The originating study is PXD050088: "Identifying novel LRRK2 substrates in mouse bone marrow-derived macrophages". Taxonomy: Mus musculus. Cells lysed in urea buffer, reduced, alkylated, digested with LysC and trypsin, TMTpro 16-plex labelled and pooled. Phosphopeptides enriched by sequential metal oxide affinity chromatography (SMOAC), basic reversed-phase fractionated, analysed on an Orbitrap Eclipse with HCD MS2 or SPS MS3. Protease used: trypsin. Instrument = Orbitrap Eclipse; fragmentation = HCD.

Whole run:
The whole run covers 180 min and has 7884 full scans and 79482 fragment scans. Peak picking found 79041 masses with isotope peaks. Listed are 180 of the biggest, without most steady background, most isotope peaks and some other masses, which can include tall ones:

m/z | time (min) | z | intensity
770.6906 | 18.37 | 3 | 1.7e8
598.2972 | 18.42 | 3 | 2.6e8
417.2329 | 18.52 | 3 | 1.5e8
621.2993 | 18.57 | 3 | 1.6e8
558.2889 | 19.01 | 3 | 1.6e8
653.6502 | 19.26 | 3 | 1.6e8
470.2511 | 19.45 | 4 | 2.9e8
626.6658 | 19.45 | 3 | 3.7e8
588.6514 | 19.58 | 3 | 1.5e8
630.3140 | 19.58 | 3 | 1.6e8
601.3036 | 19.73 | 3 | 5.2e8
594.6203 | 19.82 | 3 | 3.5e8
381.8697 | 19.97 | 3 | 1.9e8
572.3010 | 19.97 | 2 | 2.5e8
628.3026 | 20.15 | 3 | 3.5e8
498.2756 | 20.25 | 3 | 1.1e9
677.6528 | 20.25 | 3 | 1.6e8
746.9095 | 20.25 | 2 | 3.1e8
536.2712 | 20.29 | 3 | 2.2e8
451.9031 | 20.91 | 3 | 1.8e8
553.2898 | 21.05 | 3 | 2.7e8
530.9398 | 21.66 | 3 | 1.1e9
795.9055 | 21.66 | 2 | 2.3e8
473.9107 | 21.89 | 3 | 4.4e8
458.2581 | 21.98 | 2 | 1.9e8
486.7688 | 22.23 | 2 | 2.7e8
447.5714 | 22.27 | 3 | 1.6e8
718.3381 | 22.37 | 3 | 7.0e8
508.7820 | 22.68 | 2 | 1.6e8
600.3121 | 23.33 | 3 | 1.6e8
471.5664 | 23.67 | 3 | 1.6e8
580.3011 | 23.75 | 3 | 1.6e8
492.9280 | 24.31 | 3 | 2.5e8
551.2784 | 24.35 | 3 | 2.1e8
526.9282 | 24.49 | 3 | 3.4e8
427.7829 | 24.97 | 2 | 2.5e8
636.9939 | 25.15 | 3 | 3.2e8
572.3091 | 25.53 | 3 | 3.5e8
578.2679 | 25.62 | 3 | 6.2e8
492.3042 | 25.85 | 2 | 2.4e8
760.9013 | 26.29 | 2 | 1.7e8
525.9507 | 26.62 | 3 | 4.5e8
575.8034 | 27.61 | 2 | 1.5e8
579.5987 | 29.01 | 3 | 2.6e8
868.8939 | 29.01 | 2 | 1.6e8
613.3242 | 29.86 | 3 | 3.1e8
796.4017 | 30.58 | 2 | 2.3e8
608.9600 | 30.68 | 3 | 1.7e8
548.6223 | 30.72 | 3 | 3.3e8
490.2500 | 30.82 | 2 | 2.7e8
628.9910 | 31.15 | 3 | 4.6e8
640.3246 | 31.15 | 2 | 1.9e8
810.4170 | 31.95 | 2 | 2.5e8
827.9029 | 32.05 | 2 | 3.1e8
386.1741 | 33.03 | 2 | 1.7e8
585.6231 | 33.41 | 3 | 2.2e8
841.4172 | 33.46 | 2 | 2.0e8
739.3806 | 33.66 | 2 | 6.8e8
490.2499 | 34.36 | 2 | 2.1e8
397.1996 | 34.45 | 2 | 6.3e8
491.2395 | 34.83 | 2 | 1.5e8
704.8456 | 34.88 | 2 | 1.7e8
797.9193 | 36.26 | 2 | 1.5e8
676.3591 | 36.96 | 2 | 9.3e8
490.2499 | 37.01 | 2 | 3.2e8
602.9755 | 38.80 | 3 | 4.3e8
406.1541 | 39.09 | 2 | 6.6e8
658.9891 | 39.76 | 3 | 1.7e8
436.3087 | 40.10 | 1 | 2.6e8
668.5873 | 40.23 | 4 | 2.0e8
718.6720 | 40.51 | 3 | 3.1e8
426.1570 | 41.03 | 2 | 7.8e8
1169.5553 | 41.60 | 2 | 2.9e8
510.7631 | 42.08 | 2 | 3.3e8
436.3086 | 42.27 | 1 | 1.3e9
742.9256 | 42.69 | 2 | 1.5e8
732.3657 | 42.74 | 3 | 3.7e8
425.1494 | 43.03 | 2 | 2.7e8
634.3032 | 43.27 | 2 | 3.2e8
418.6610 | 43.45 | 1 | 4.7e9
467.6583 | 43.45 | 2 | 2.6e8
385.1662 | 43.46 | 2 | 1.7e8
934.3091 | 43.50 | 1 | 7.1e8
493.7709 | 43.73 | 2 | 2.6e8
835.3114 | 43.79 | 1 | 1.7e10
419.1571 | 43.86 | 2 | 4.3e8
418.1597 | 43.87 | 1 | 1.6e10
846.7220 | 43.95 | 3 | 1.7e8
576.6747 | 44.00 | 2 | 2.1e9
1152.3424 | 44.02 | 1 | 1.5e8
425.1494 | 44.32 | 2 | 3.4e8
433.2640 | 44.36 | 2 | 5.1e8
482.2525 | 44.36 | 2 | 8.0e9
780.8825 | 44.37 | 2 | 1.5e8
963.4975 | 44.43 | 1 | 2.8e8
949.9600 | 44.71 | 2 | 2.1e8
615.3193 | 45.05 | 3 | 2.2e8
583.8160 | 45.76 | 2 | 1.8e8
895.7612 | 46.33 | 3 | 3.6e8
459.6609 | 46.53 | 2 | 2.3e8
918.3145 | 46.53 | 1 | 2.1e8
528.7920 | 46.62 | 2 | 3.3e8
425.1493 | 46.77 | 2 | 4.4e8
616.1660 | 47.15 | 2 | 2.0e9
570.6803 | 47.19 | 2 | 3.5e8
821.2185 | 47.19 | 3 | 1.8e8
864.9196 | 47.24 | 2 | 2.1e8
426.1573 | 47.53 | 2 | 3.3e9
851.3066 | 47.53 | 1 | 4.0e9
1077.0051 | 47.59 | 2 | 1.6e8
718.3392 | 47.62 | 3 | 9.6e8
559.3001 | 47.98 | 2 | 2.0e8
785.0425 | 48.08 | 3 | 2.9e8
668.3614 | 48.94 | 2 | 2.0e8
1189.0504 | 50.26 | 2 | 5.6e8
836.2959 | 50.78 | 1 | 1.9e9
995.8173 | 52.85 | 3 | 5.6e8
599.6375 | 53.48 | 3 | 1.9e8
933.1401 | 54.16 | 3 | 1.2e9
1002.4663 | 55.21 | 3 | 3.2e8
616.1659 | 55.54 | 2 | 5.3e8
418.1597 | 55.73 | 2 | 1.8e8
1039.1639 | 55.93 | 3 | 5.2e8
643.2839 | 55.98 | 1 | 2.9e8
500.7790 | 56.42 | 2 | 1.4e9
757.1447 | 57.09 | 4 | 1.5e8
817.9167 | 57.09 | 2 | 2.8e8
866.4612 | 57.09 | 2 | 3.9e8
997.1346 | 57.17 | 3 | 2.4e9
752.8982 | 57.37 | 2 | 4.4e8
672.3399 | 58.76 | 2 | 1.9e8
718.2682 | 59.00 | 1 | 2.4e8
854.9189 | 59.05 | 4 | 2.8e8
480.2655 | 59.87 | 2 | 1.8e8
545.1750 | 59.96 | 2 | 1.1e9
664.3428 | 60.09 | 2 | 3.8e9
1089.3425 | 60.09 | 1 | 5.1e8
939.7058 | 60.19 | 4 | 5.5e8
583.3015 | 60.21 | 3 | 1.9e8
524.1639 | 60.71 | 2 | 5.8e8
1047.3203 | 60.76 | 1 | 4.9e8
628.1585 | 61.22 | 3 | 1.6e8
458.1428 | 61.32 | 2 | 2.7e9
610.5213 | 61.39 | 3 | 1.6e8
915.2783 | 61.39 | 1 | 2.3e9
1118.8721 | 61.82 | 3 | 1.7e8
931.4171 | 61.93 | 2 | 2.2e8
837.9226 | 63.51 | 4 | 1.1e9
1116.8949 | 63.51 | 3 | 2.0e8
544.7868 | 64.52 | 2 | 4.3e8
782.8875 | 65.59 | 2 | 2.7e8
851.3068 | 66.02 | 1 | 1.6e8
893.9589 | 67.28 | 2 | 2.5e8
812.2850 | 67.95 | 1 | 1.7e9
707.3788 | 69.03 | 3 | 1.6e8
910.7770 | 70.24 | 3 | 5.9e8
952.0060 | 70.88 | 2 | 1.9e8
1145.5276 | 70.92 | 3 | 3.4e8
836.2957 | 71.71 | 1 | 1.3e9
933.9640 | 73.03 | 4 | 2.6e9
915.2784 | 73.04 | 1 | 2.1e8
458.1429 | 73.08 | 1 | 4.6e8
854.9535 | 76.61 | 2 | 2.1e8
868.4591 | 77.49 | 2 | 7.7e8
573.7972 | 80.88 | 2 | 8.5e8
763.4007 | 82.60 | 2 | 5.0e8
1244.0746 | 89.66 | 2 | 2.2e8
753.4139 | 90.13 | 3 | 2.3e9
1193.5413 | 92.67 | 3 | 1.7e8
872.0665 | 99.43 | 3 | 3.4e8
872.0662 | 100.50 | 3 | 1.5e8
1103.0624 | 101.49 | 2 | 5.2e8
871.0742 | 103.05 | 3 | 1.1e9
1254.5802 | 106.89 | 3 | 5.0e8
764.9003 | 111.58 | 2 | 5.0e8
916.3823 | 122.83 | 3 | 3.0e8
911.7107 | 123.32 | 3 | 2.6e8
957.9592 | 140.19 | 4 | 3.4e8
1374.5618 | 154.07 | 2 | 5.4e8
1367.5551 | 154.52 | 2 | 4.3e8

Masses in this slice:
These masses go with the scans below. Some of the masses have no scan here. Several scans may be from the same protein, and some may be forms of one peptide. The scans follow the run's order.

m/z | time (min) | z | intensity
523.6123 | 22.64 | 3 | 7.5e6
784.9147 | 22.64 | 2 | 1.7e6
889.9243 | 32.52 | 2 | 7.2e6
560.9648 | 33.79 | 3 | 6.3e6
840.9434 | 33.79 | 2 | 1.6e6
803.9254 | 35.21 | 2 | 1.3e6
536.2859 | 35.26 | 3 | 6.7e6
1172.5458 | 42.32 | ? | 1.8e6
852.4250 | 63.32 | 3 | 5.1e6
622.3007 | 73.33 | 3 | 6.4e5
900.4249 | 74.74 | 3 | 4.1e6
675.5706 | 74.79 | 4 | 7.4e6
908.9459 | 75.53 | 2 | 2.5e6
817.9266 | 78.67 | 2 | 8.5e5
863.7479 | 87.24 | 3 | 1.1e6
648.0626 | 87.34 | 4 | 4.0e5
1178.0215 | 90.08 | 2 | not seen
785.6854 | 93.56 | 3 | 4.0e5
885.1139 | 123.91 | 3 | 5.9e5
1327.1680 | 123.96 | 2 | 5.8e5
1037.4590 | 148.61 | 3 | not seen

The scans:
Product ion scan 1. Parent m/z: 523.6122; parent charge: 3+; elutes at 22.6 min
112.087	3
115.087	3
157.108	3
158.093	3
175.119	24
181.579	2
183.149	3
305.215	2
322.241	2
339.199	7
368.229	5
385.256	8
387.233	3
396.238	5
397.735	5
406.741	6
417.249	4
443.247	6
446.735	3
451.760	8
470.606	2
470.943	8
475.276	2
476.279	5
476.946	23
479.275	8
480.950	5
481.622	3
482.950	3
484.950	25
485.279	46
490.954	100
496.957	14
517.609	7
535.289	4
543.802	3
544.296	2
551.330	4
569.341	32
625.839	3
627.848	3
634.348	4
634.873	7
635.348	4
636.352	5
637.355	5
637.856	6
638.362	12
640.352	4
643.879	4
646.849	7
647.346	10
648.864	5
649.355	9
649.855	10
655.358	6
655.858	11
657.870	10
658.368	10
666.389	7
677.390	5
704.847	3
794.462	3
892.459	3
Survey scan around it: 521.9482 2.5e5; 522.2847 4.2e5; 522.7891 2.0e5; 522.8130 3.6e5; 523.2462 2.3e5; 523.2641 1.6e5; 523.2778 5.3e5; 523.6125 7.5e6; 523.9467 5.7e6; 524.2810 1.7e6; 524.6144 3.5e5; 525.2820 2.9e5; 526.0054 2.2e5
Peak annotations: y1 = 175.119 | y3 = 385.256 | y5 = 569.341 | b3 = 677.390 | b3^2 = 339.199 | b4^2 = 417.249 | y1-H2O = 157.108 | y1-NH3 = 158.093 | y3-NH3 = 368.229 | y5-H2O = 551.330 | y6-H3PO4 = 638.362 | y7-H3PO4 = 794.462 | y7-H3PO4^2 = 397.735 | b5-H3PO4^2 = 451.760 | b7-H3PO4^2 = 543.802 | parent-H3PO4^3 = 490.954 | parent-H2O^3 = 517.609 | imm. R-NH3 = 112.087 | whole tag = 305.215
First choice: [TMTpro]-TRDRS[Phospho]PSPLR - secure
From: Calcium-regulated heat stable protein 1 (Carhsp1, Q9CR86)

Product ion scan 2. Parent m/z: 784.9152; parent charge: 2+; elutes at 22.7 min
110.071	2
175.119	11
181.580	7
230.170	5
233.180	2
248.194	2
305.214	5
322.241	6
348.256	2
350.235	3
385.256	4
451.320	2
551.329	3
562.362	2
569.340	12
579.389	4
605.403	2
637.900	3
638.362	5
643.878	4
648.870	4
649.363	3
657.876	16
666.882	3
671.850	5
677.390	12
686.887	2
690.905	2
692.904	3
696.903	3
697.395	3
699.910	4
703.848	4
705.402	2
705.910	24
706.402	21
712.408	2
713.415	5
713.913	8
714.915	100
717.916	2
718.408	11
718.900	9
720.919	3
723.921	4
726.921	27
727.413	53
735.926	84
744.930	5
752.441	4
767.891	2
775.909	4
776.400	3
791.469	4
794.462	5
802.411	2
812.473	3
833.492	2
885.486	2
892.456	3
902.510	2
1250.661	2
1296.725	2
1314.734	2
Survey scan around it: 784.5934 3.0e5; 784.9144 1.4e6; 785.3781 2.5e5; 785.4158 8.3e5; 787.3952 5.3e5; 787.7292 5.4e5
Same neutral mass as scan 1, in a different charge state and at about the same time. Shared peaks include scan 1's b3, y1, y3 and y5.
Peak annotations: y1 = 175.119 | y3 = 385.256 | y5 = 569.340 | b2 = 562.362 | b3 = 677.390 | b4 = 833.492 | y5-H2O = 551.329 | y6-H3PO4 = 638.362 | y7-H3PO4 = 794.462 | b5-H3PO4 = 902.510 | b9-H3PO4 = 1296.725 | b9-H3PO4^2 = 648.870 | parent-H3PO4^2 = 735.926 | parent-H2O^2 = 775.909 | parent-NH3^2 = 776.400 | whole tag = 305.214
First choice: [TMTpro]-TRDRS[Phospho]PSPLR - probable
From: Calcium-regulated heat stable protein 1 (Carhsp1, Q9CR86)

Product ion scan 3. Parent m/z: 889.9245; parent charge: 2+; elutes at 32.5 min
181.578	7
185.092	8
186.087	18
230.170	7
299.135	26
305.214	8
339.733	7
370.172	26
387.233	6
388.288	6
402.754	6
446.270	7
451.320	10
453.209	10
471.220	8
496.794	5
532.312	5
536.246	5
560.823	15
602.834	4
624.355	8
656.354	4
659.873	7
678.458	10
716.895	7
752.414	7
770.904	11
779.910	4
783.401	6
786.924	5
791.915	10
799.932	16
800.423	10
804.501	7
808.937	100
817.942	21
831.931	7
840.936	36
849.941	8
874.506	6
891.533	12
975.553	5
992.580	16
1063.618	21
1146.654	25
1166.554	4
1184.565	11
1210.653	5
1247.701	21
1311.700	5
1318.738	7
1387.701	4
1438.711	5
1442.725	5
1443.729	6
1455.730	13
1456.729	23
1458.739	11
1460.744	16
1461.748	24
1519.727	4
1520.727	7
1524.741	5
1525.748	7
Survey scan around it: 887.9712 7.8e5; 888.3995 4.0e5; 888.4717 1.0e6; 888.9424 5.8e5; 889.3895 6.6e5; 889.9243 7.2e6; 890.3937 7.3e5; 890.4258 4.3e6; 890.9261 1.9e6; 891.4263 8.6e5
Peak annotations: y1 = 451.320 | y3 = 678.458 | b2 = 185.092 | b3 = 299.135 | b4 = 370.172 | b5 = 471.220 | y5-H3PO4 = 804.501 | y6-H3PO4 = 891.533 | y7-H3PO4 = 992.580 | y7-H3PO4^2 = 496.794 | y8-H3PO4 = 1063.618 | y8-H3PO4^2 = 532.312 | y9-H3PO4 = 1210.653 | y10-H3PO4 = 1311.700 | y10-H3PO4^2 = 656.354 | b5-H2O = 453.209 | parent-H3PO4^2 = 840.936 | whole tag = 305.214
First choice: [Acetyl]-AANATM[Oxidation]ATSGS[Phospho]ARK[TMTpro] - secure
From: Eukaryotic initiation factor 4A-III (Eif4a3, Q91VC3)

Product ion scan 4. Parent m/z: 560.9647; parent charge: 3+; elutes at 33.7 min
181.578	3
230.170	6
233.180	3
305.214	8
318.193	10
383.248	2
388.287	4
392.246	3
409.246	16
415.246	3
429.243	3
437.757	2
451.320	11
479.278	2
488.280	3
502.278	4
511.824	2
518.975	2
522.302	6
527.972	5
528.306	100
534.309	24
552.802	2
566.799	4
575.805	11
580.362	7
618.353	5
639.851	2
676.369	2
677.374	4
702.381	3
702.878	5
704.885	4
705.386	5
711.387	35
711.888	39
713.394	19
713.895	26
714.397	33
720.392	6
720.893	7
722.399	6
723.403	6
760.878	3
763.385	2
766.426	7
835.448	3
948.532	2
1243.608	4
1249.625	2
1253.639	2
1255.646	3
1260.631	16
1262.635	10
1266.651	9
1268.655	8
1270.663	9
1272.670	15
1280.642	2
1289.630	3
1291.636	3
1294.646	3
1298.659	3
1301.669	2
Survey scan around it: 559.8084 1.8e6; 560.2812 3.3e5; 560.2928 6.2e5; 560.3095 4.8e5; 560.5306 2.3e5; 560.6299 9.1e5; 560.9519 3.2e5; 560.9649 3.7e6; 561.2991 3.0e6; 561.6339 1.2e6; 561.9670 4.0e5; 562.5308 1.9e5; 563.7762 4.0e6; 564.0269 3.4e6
Peak annotations: y1 = 451.320 | y2 = 580.362 | y4 = 766.426 | y8 = 1289.630 | b1 = 392.246 | b2 = 479.278 | b3^2 = 318.193 | y5-H3PO4 = 835.448 | y6-H3PO4 = 948.532 | b3-NH3 = 618.353 | b5-H3PO4^2 = 409.246 | b6-H3PO4^2 = 437.757 | b7-H3PO4^2 = 502.278 | b8-H3PO4^2 = 566.799 | parent-H3PO4^3 = 528.306 | whole tag = 305.214
First choice: [TMTpro]-SSRLS[Phospho]GEEK[TMTpro] - secure
From: M-phase phosphoprotein 8 (Mphosph8, Q3TYA6)

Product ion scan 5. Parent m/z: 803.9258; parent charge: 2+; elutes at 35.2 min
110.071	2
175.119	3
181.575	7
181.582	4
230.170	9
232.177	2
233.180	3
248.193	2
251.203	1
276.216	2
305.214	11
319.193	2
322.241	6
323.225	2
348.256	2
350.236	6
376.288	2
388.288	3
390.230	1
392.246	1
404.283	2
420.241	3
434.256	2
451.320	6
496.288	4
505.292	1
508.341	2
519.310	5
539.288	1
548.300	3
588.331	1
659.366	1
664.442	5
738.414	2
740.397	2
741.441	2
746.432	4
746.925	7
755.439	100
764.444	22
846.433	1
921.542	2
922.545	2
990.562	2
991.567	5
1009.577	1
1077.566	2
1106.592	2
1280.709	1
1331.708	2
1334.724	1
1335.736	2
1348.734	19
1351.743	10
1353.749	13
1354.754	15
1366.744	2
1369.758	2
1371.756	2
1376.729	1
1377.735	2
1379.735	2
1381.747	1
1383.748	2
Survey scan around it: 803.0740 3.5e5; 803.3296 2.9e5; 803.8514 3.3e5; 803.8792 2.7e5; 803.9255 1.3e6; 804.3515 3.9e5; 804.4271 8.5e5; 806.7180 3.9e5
Peak annotations: y1 = 451.320 | y2 = 508.341 | y3 = 664.442 | y6 = 921.542 | b1 = 404.283 | b2 = 519.310 | y7-H3PO4 = 990.562 | b3-H3PO4 = 588.331 | b4-H3PO4 = 659.366 | a1 = 376.288 | whole tag = 305.214
First choice: [TMTpro]-VDS[Phospho]AADRGK[TMTpro] - probable
From: U3 small nucleolar RNA-interacting protein 2 (Rrp9, Q91WM3)

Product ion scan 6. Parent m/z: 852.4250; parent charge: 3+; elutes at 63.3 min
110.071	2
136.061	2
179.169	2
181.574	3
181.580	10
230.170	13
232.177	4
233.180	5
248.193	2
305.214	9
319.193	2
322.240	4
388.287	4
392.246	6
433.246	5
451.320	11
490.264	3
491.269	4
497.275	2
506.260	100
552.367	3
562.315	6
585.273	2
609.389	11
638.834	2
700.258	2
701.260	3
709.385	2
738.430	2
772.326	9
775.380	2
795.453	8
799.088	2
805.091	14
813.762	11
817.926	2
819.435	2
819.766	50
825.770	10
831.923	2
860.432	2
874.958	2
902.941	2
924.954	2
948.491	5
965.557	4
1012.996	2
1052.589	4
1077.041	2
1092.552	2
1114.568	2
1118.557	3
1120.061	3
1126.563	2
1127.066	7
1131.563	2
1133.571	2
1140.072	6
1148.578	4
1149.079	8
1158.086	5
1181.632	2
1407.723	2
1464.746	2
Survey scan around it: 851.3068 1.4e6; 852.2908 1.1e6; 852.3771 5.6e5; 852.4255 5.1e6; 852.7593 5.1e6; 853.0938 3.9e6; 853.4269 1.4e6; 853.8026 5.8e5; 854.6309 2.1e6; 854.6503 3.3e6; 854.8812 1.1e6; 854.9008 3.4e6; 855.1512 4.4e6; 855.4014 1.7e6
Peak annotations: y1 = 451.320 | y2 = 552.367 | y3 = 609.389 | y4 = 738.430 | y5 = 795.453 | y7 = 965.557 | y8 = 1052.589 | y9 = 1181.632 | y11 = 1407.723 | y12 = 1464.746 | y14^2 = 874.958 | y15^2 = 948.491 | b1 = 392.246 | b3-H3PO4 = 562.315 | b4-H3PO4 = 709.385 | b5-H3PO4^2 = 433.246 | b6-H3PO4^2 = 497.275 | b9-H3PO4^2 = 638.834 | b12-H3PO4^2 = 775.380 | b13-H3PO4^2 = 831.923 | b14-H3PO4^2 = 860.432 | b15-H3PO4^2 = 924.954 | parent-H3PO4^3 = 819.766 | whole tag = 305.214
First choice: [TMTpro]-STS[Phospho]FRQGPEESGLGEGTK[TMTpro] - favoured / [TMTpro]-ST[Phospho]SFRQGPEESGLGEGTK[TMTpro] - outside chance
Localization is not certain.
From: Unconventional myosin-XVIIIa (Myo18a, Q9JMH9)

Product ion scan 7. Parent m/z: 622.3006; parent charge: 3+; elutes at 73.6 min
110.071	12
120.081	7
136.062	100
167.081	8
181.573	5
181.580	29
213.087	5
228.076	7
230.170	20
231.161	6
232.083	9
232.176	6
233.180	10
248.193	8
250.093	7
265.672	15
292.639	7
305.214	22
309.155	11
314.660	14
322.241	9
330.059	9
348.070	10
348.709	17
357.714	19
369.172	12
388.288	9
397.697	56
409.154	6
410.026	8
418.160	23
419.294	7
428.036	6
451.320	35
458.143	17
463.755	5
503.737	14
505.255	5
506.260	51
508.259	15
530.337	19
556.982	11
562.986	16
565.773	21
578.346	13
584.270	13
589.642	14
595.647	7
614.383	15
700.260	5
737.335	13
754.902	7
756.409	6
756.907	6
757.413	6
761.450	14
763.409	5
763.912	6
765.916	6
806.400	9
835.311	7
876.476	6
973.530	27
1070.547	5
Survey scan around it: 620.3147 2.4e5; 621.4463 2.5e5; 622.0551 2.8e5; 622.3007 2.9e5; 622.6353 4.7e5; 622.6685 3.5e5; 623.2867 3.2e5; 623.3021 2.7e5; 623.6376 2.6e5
Peak annotations: y1 = 451.320 | y2 = 614.383 | y3 = 761.450 | y4 = 876.476 | y5 = 973.530 | b1^2 = 231.161 | b2^2 = 314.660 | b2-H3PO4 = 530.337 | b2-H3PO4^2 = 265.672 | b4-H3PO4^2 = 397.697 | b6-H3PO4^2 = 503.737 | parent-H3PO4^3 = 589.642 | imm. F = 120.081 | whole tag = 305.214
First choice: [TMTpro]-RS[Phospho]PS[Phospho]PDFYK[TMTpro] - secure
From: U2 small nuclear ribonucleoprotein auxiliary factor 35 kDa subunit-related protein 2 (Zrsr2, Q62377)

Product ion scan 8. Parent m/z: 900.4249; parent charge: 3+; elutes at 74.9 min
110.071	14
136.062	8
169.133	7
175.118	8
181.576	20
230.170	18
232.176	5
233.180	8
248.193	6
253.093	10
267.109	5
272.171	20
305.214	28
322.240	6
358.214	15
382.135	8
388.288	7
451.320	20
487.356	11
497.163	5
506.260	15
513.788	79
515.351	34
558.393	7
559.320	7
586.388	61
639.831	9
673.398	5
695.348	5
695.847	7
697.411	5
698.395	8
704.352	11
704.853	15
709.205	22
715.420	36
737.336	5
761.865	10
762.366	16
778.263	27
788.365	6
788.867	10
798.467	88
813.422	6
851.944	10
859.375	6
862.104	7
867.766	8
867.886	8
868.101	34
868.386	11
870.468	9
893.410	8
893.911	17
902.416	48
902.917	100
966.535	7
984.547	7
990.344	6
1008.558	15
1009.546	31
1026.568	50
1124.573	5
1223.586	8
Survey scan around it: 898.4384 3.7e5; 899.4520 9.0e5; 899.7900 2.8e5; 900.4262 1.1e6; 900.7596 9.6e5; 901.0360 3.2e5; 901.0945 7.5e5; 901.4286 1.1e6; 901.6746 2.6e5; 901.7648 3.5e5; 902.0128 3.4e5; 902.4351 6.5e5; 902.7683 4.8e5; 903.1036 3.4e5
Peak annotations: y1 = 175.118 | y2 = 272.171 | y6 = 715.420 | y6^2 = 358.214 | y9 = 1026.568 | y9^2 = 513.788 | y11^2 = 639.831 | y12^2 = 704.352 | y13^2 = 761.865 | b2 = 515.351 | b3 = 586.388 | b5 = 798.467 | y6-H2O = 697.411 | y6-NH3 = 698.395 | y7-NH3 = 813.422 | y9-H2O = 1008.558 | y9-NH3 = 1009.546 | y10-NH3 = 1124.573 | y12-H2O^2 = 695.348 | y16-H3PO4^2 = 902.416 | b12-H3PO4^2 = 788.365 | a2 = 487.356 | a3 = 558.393 | parent-H3PO4^3 = 867.766 | int HD = 253.093 | int EH = 267.109 | int DEH = 382.135 | int DDEH = 497.163 | imm. H = 110.071 | whole tag = 305.214 | y12-H2O^2 isotope = 695.847 | y12^2 isotope = 704.853 | y13^2 isotope = 762.366 | b12-H3PO4^2 isotope = 788.867 | y16-H3PO4^2 isotope = 902.917
First choice: [TMTpro]-PLAPDPS[Phospho]DDEHDPVDSISRPR - secure
From: Unconventional myosin-XVIIIa (Myo18a, Q9JMH9)

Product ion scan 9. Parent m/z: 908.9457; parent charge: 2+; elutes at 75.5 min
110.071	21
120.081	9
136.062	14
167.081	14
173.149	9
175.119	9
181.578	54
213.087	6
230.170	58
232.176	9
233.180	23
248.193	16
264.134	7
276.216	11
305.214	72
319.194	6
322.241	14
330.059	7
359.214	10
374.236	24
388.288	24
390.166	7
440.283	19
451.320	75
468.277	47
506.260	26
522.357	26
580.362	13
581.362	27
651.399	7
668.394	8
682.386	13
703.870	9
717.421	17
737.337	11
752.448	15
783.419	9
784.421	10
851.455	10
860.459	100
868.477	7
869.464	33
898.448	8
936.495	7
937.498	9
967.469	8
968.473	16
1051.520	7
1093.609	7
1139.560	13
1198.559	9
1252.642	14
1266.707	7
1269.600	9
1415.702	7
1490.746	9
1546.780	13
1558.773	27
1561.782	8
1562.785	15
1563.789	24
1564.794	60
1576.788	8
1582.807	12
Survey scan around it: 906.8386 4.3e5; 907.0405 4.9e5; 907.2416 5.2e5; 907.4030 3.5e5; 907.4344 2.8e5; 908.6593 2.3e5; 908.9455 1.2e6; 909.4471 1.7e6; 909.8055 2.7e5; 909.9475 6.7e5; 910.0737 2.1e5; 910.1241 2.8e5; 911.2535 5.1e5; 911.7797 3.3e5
Peak annotations: y1 = 451.320 | y2 = 522.357 | y3 = 651.399 | y4 = 752.448 | b1 = 468.277 | b2 = 581.362 | b3 = 668.394 | b4 = 783.419 | y6-H3PO4 = 936.495 | y7-H3PO4 = 1051.520 | b6-H3PO4 = 967.469 | a1 = 440.283 | whole tag = 305.214 | b4 isotope = 784.421
First choice: [TMTpro]-YLSDS[Phospho]DTEAK[TMTpro] - secure
From: Unconventional myosin-XVIIIa (Myo18a, Q9JMH9)

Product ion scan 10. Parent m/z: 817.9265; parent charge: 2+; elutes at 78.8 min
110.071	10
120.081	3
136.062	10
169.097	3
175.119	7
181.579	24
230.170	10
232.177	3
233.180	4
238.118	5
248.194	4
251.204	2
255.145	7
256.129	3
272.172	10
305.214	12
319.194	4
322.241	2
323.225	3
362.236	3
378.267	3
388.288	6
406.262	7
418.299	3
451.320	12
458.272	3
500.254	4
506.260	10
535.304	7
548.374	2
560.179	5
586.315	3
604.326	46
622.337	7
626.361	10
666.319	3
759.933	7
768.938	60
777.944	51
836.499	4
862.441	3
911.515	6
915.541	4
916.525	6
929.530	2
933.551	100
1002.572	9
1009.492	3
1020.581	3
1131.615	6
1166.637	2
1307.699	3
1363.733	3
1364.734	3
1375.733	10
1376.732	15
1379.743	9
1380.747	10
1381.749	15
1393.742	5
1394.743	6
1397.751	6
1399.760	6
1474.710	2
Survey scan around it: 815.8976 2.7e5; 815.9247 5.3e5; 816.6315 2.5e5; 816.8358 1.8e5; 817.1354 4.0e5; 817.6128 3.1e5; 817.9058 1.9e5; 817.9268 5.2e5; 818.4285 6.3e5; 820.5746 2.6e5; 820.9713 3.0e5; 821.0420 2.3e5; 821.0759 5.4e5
Peak annotations: y1 = 175.119 | y2 = 272.172 | y4 = 458.272 | y6 = 626.361 | y8 = 836.499 | y9 = 933.551 | b1 = 406.262 | b2 = 535.304 | b6 = 1009.492 | y2-NH3 = 255.145 | y9-H2O = 915.541 | y9-NH3 = 916.525 | y10-H3PO4 = 1002.572 | y11-H3PO4 = 1131.615 | b3-H3PO4 = 604.326 | b6-H3PO4 = 911.515 | b9-H3PO4 = 1166.637 | a1 = 378.267 | parent-H3PO4^2 = 768.938 | int PA = 169.097 | int PAS-H2O = 238.118 | int PAS = 256.129 | whole tag = 305.214
First choice: [TMTpro]-TES[Phospho]PPLPASVPR - secure
From: ATP-dependent DNA helicase Q5 (Recql5, Q8VID5)

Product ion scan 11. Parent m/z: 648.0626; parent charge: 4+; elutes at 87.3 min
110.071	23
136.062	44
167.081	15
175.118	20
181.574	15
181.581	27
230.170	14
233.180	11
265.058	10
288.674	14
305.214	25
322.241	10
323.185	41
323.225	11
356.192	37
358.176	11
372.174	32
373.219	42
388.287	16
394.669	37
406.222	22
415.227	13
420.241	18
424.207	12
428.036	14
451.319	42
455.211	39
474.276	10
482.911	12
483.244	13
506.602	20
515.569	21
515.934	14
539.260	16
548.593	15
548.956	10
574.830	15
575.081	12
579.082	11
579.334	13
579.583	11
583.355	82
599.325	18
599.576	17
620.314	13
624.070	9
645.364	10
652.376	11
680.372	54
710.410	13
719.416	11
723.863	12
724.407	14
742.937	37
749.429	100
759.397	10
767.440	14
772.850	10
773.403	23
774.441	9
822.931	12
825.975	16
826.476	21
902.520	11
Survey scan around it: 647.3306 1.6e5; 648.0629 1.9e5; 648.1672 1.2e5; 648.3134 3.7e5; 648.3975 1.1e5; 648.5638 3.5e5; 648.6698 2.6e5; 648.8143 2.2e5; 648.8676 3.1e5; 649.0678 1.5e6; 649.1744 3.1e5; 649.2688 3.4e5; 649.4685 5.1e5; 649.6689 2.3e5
Peak annotations: y1 = 175.118 | y3 = 373.219 | y5 = 583.355 | y7^2 = 424.207 | b1 = 420.241 | b2^2 = 288.674 | b3^2 = 372.174 | b10^2 = 772.850 | b10^3 = 515.569 | b11^3 = 548.593 | y3-NH3 = 356.192 | y6-H3PO4 = 652.376 | y7-H3PO4 = 749.429 | y14-H3PO4^2 = 742.937 | b3-H3PO4 = 645.364 | b3-H3PO4^2 = 323.185 | b5-H3PO4^2 = 455.211 | b10-H3PO4^2 = 723.863 | b11-H3PO4^2 = 773.403 | b12-H3PO4^2 = 822.931 | int S[Phospho]P = 265.058 | whole tag = 305.214
First choice: [TMTpro]-DRS[Phospho]PS[Phospho]PLRGNVVPS[Phospho]PLPTR - secure
From: Calcium-regulated heat stable protein 1 (Carhsp1, Q9CR86)

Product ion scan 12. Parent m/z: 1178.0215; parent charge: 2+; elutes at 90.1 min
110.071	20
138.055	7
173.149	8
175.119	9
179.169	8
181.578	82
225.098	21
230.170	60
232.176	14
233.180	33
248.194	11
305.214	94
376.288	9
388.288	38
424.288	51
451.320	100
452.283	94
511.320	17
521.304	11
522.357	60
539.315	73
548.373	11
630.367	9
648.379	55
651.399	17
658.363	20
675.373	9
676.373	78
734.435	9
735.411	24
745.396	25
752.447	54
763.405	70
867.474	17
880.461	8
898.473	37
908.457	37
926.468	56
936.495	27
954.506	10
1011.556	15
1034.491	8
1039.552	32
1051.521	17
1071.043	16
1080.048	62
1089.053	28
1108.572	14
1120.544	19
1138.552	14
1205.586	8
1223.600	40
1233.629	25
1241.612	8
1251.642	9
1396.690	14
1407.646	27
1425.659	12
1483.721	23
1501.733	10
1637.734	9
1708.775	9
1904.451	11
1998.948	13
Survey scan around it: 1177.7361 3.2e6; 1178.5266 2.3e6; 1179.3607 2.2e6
Relative to scan 9, this peptide measures about 538.15 Da heavier. The peaks in common include that scan's y1, y2, y3 and y4.
Peak annotations: y1 = 451.320 | y2 = 522.357 | y3 = 651.399 | y4 = 752.447 | y5 = 867.474 | b1 = 452.283 | b2 = 539.315 | b3 = 676.373 | b4 = 763.405 | b5 = 926.468 | b6 = 1039.552 | y4-H2O = 734.435 | y6-H3PO4 = 936.495 | y7-H3PO4 = 1051.521 | b2-H2O = 521.304 | b3-H2O = 658.363 | b4-H2O = 745.396 | b5-H2O = 908.457 | b7-H3PO4 = 1108.572 | b8-H3PO4 = 1223.600 | a1 = 424.288 | a2 = 511.320 | a3 = 648.379 | a4 = 735.411 | a5 = 898.473 | a6 = 1011.556 | int SH = 225.098 | imm. H = 110.071 | whole tag = 305.214
First choice: [TMTpro]-FSHSYLS[Phospho]DS[Phospho]DTEAK[TMTpro] - secure
From: Unconventional myosin-XVIIIa (Myo18a, Q9JMH9)

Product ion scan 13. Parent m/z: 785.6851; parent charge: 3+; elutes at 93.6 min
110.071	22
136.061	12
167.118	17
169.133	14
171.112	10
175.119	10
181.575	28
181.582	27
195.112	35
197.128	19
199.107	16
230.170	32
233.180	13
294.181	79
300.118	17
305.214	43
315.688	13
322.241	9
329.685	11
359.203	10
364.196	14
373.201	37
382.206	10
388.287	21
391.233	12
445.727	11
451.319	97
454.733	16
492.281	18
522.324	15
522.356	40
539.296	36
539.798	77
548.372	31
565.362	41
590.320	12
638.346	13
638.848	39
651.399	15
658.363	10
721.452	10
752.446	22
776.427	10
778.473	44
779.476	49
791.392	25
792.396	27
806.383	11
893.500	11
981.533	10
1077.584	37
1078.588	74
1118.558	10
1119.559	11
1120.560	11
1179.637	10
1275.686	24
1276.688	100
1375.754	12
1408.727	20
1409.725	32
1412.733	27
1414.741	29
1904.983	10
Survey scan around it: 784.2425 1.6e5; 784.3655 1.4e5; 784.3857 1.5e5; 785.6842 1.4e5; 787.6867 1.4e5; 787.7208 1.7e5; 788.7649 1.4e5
Peak annotations: y1 = 451.319 | y2 = 522.356 | y3 = 651.399 | y4 = 752.446 | b3-H3PO4 = 658.363 | b3-H3PO4^2 = 329.685 | b4-H3PO4^2 = 373.201 | b5-H3PO4^2 = 454.733 | imm. H = 110.071 | whole tag = 305.214
First choice: [TMTpro]-FS[Phospho]HSYLS[Phospho]DSDTEAK[TMTpro] - uncertain / [TMTpro]-FS[Phospho]HSYLSDS[Phospho]DTEAK[TMTpro] - outside chance / [TMTpro]-FSHS[Phospho]YLS[Phospho]DSDTEAK[TMTpro] - outside chance
Localization is not certain.
From: Unconventional myosin-XVIIIa (Myo18a, Q9JMH9)

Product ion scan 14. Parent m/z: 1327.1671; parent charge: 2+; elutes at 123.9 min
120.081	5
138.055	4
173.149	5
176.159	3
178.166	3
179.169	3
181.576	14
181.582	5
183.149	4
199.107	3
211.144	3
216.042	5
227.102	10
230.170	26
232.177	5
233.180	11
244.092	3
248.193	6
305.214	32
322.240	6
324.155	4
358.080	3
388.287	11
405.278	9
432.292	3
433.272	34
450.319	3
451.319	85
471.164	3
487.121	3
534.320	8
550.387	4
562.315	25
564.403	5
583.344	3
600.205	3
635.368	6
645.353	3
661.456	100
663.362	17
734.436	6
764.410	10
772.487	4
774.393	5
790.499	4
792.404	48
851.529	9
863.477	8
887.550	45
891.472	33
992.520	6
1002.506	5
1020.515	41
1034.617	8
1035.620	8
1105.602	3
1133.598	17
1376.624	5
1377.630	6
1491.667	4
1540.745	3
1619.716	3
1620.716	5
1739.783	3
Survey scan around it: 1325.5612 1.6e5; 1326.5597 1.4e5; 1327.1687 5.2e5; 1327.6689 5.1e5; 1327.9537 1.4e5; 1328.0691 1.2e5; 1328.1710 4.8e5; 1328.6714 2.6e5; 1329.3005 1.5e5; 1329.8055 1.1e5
Peak annotations: y1 = 451.319 | y2 = 564.403 | y3 = 661.456 | y4 = 790.499 | y5 = 887.550 | y6 = 1034.617 | b1 = 433.272 | b2 = 562.315 | b3 = 663.362 | b4 = 792.404 | b5 = 891.472 | b6 = 1020.515 | b7 = 1133.598 | b8 = 1376.624 | b10 = 1619.716 | y4-H2O = 772.487 | b3-H2O = 645.353 | b4-H2O = 774.393 | b6-H2O = 1002.506 | a1 = 405.278 | a2 = 534.320 | a3 = 635.368 | a4 = 764.410 | a5 = 863.477 | a6 = 992.520 | a7 = 1105.602 | int PI-CO = 183.149 | int PE-CO = 199.107 | int PI = 211.144 | int PE = 227.102 | int NE = 244.092 | int PEP = 324.155 | int Y[Phospho]N = 358.080 | int LY[Phospho]N = 471.164 | int Y[Phospho]NE = 487.121 | int ELY[Phospho]N = 600.205 | imm. F = 120.081 | imm. Y(ph) = 216.042 | whole tag = 305.214 | y6 isotope = 1035.620 | b8 isotope = 1377.630 | b10 isotope = 1620.716
First choice: [TMTpro]-QETEVELY[Phospho]NEFPEPIK[TMTpro] - secure
From: Ras-related protein Rab-7a (Rab7a, P51150)

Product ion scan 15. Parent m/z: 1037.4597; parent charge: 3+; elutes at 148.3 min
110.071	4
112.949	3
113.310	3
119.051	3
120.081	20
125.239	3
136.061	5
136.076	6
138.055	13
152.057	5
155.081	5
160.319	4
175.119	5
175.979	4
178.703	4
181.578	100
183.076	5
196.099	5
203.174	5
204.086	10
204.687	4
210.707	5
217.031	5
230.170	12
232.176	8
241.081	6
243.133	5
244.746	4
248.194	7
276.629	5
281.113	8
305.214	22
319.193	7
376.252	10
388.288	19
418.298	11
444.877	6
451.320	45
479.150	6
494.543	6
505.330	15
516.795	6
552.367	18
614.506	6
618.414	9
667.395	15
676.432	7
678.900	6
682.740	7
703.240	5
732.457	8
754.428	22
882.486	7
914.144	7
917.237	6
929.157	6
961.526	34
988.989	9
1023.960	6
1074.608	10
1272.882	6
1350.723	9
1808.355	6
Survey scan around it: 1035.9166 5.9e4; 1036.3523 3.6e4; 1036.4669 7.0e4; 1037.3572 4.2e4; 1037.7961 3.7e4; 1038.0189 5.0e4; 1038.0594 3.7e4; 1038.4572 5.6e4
Peak annotations: y1 = 451.320 | y2 = 552.367 | y3 = 667.395 | y4 = 754.428 | y5 = 882.486 | b1 = 418.298 | b2 = 505.330 | b3 = 618.414 | b4 = 732.457 | b6 = 961.526 | b7 = 1074.608 | b9 = 1350.723 | imm. F = 120.081 | whole tag = 305.214
First choice: [TMTpro]-LSLNNDIFEADS[Phospho]DS[Phospho]DQQSDTK[TMTpro] - secure
From: M-phase phosphoprotein 8 (Mphosph8, Q3TYA6)

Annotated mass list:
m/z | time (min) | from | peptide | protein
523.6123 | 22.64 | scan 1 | [TMTpro]-TRDRS[Phospho]PSPLR | Carhsp1
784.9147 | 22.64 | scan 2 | [TMTpro]-TRDRS[Phospho]PSPLR | Carhsp1
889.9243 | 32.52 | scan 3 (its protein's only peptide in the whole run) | [Acetyl]-AANATM[Oxidation]ATSGS[Phospho]ARK[TMTpro] | Eif4a3 (rests on one peptide)
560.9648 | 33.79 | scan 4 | [TMTpro]-SSRLS[Phospho]GEEK[TMTpro] | Mphosph8
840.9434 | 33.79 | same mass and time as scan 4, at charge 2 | [TMTpro]-SSRLS[Phospho]GEEK[TMTpro] | Mphosph8
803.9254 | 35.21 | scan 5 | [TMTpro]-VDS[Phospho]AADRGK[TMTpro] | Rrp9
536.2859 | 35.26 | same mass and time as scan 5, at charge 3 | [TMTpro]-VDS[Phospho]AADRGK[TMTpro] | Rrp9
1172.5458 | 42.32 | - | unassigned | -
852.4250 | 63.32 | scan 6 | [TMTpro]-STS[Phospho]FRQGPEESGLGEGTK[TMTpro] (site uncertain) | Myo18a
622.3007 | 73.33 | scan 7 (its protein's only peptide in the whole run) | [TMTpro]-RS[Phospho]PS[Phospho]PDFYK[TMTpro] | Zrsr2 (rests on one peptide)
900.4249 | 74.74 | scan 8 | [TMTpro]-PLAPDPS[Phospho]DDEHDPVDSISRPR | Myo18a
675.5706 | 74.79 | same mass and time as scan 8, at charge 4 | [TMTpro]-PLAPDPS[Phospho]DDEHDPVDSISRPR | Myo18a
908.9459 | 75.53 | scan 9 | [TMTpro]-YLSDS[Phospho]DTEAK[TMTpro] | Myo18a
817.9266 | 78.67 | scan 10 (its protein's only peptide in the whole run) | [TMTpro]-TES[Phospho]PPLPASVPR | Recql5 (rests on one peptide)
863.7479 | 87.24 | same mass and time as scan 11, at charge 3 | [TMTpro]-DRS[Phospho]PS[Phospho]PLRGNVVPS[Phospho]PLPTR | Carhsp1
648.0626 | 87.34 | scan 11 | [TMTpro]-DRS[Phospho]PS[Phospho]PLRGNVVPS[Phospho]PLPTR | Carhsp1
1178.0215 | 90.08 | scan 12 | [TMTpro]-FSHSYLS[Phospho]DS[Phospho]DTEAK[TMTpro] | Myo18a
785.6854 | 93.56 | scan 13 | [TMTpro]-FS[Phospho]HSYLS[Phospho]DSDTEAK[TMTpro] (site uncertain) | Myo18a
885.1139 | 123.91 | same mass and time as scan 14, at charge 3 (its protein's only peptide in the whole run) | [TMTpro]-QETEVELY[Phospho]NEFPEPIK[TMTpro] | Rab7a (rests on one peptide)
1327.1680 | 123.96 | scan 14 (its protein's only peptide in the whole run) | [TMTpro]-QETEVELY[Phospho]NEFPEPIK[TMTpro] | Rab7a (rests on one peptide)
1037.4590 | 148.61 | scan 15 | [TMTpro]-LSLNNDIFEADS[Phospho]DS[Phospho]DQQSDTK[TMTpro] | Mphosph8

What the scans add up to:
- Scans 1, 2 and 11: 2 peptides of Calcium-regulated heat stable protein 1 (Carhsp1, Q9CR86). These scans cover residues 27-47 of its 148 residues.
- Scans 4 and 15: 2 peptides of M-phase phosphoprotein 8 (Mphosph8, Q3TYA6). These scans cover residues 125-145 and 388-396 of its 858 residues.
- Scans 6, 8, 9, 12 and 13: 4 peptides of Unconventional myosin-XVIIIa (Myo18a, Q9JMH9). These scans cover residues 726-743 and 2010-2044 of its 2050 residues.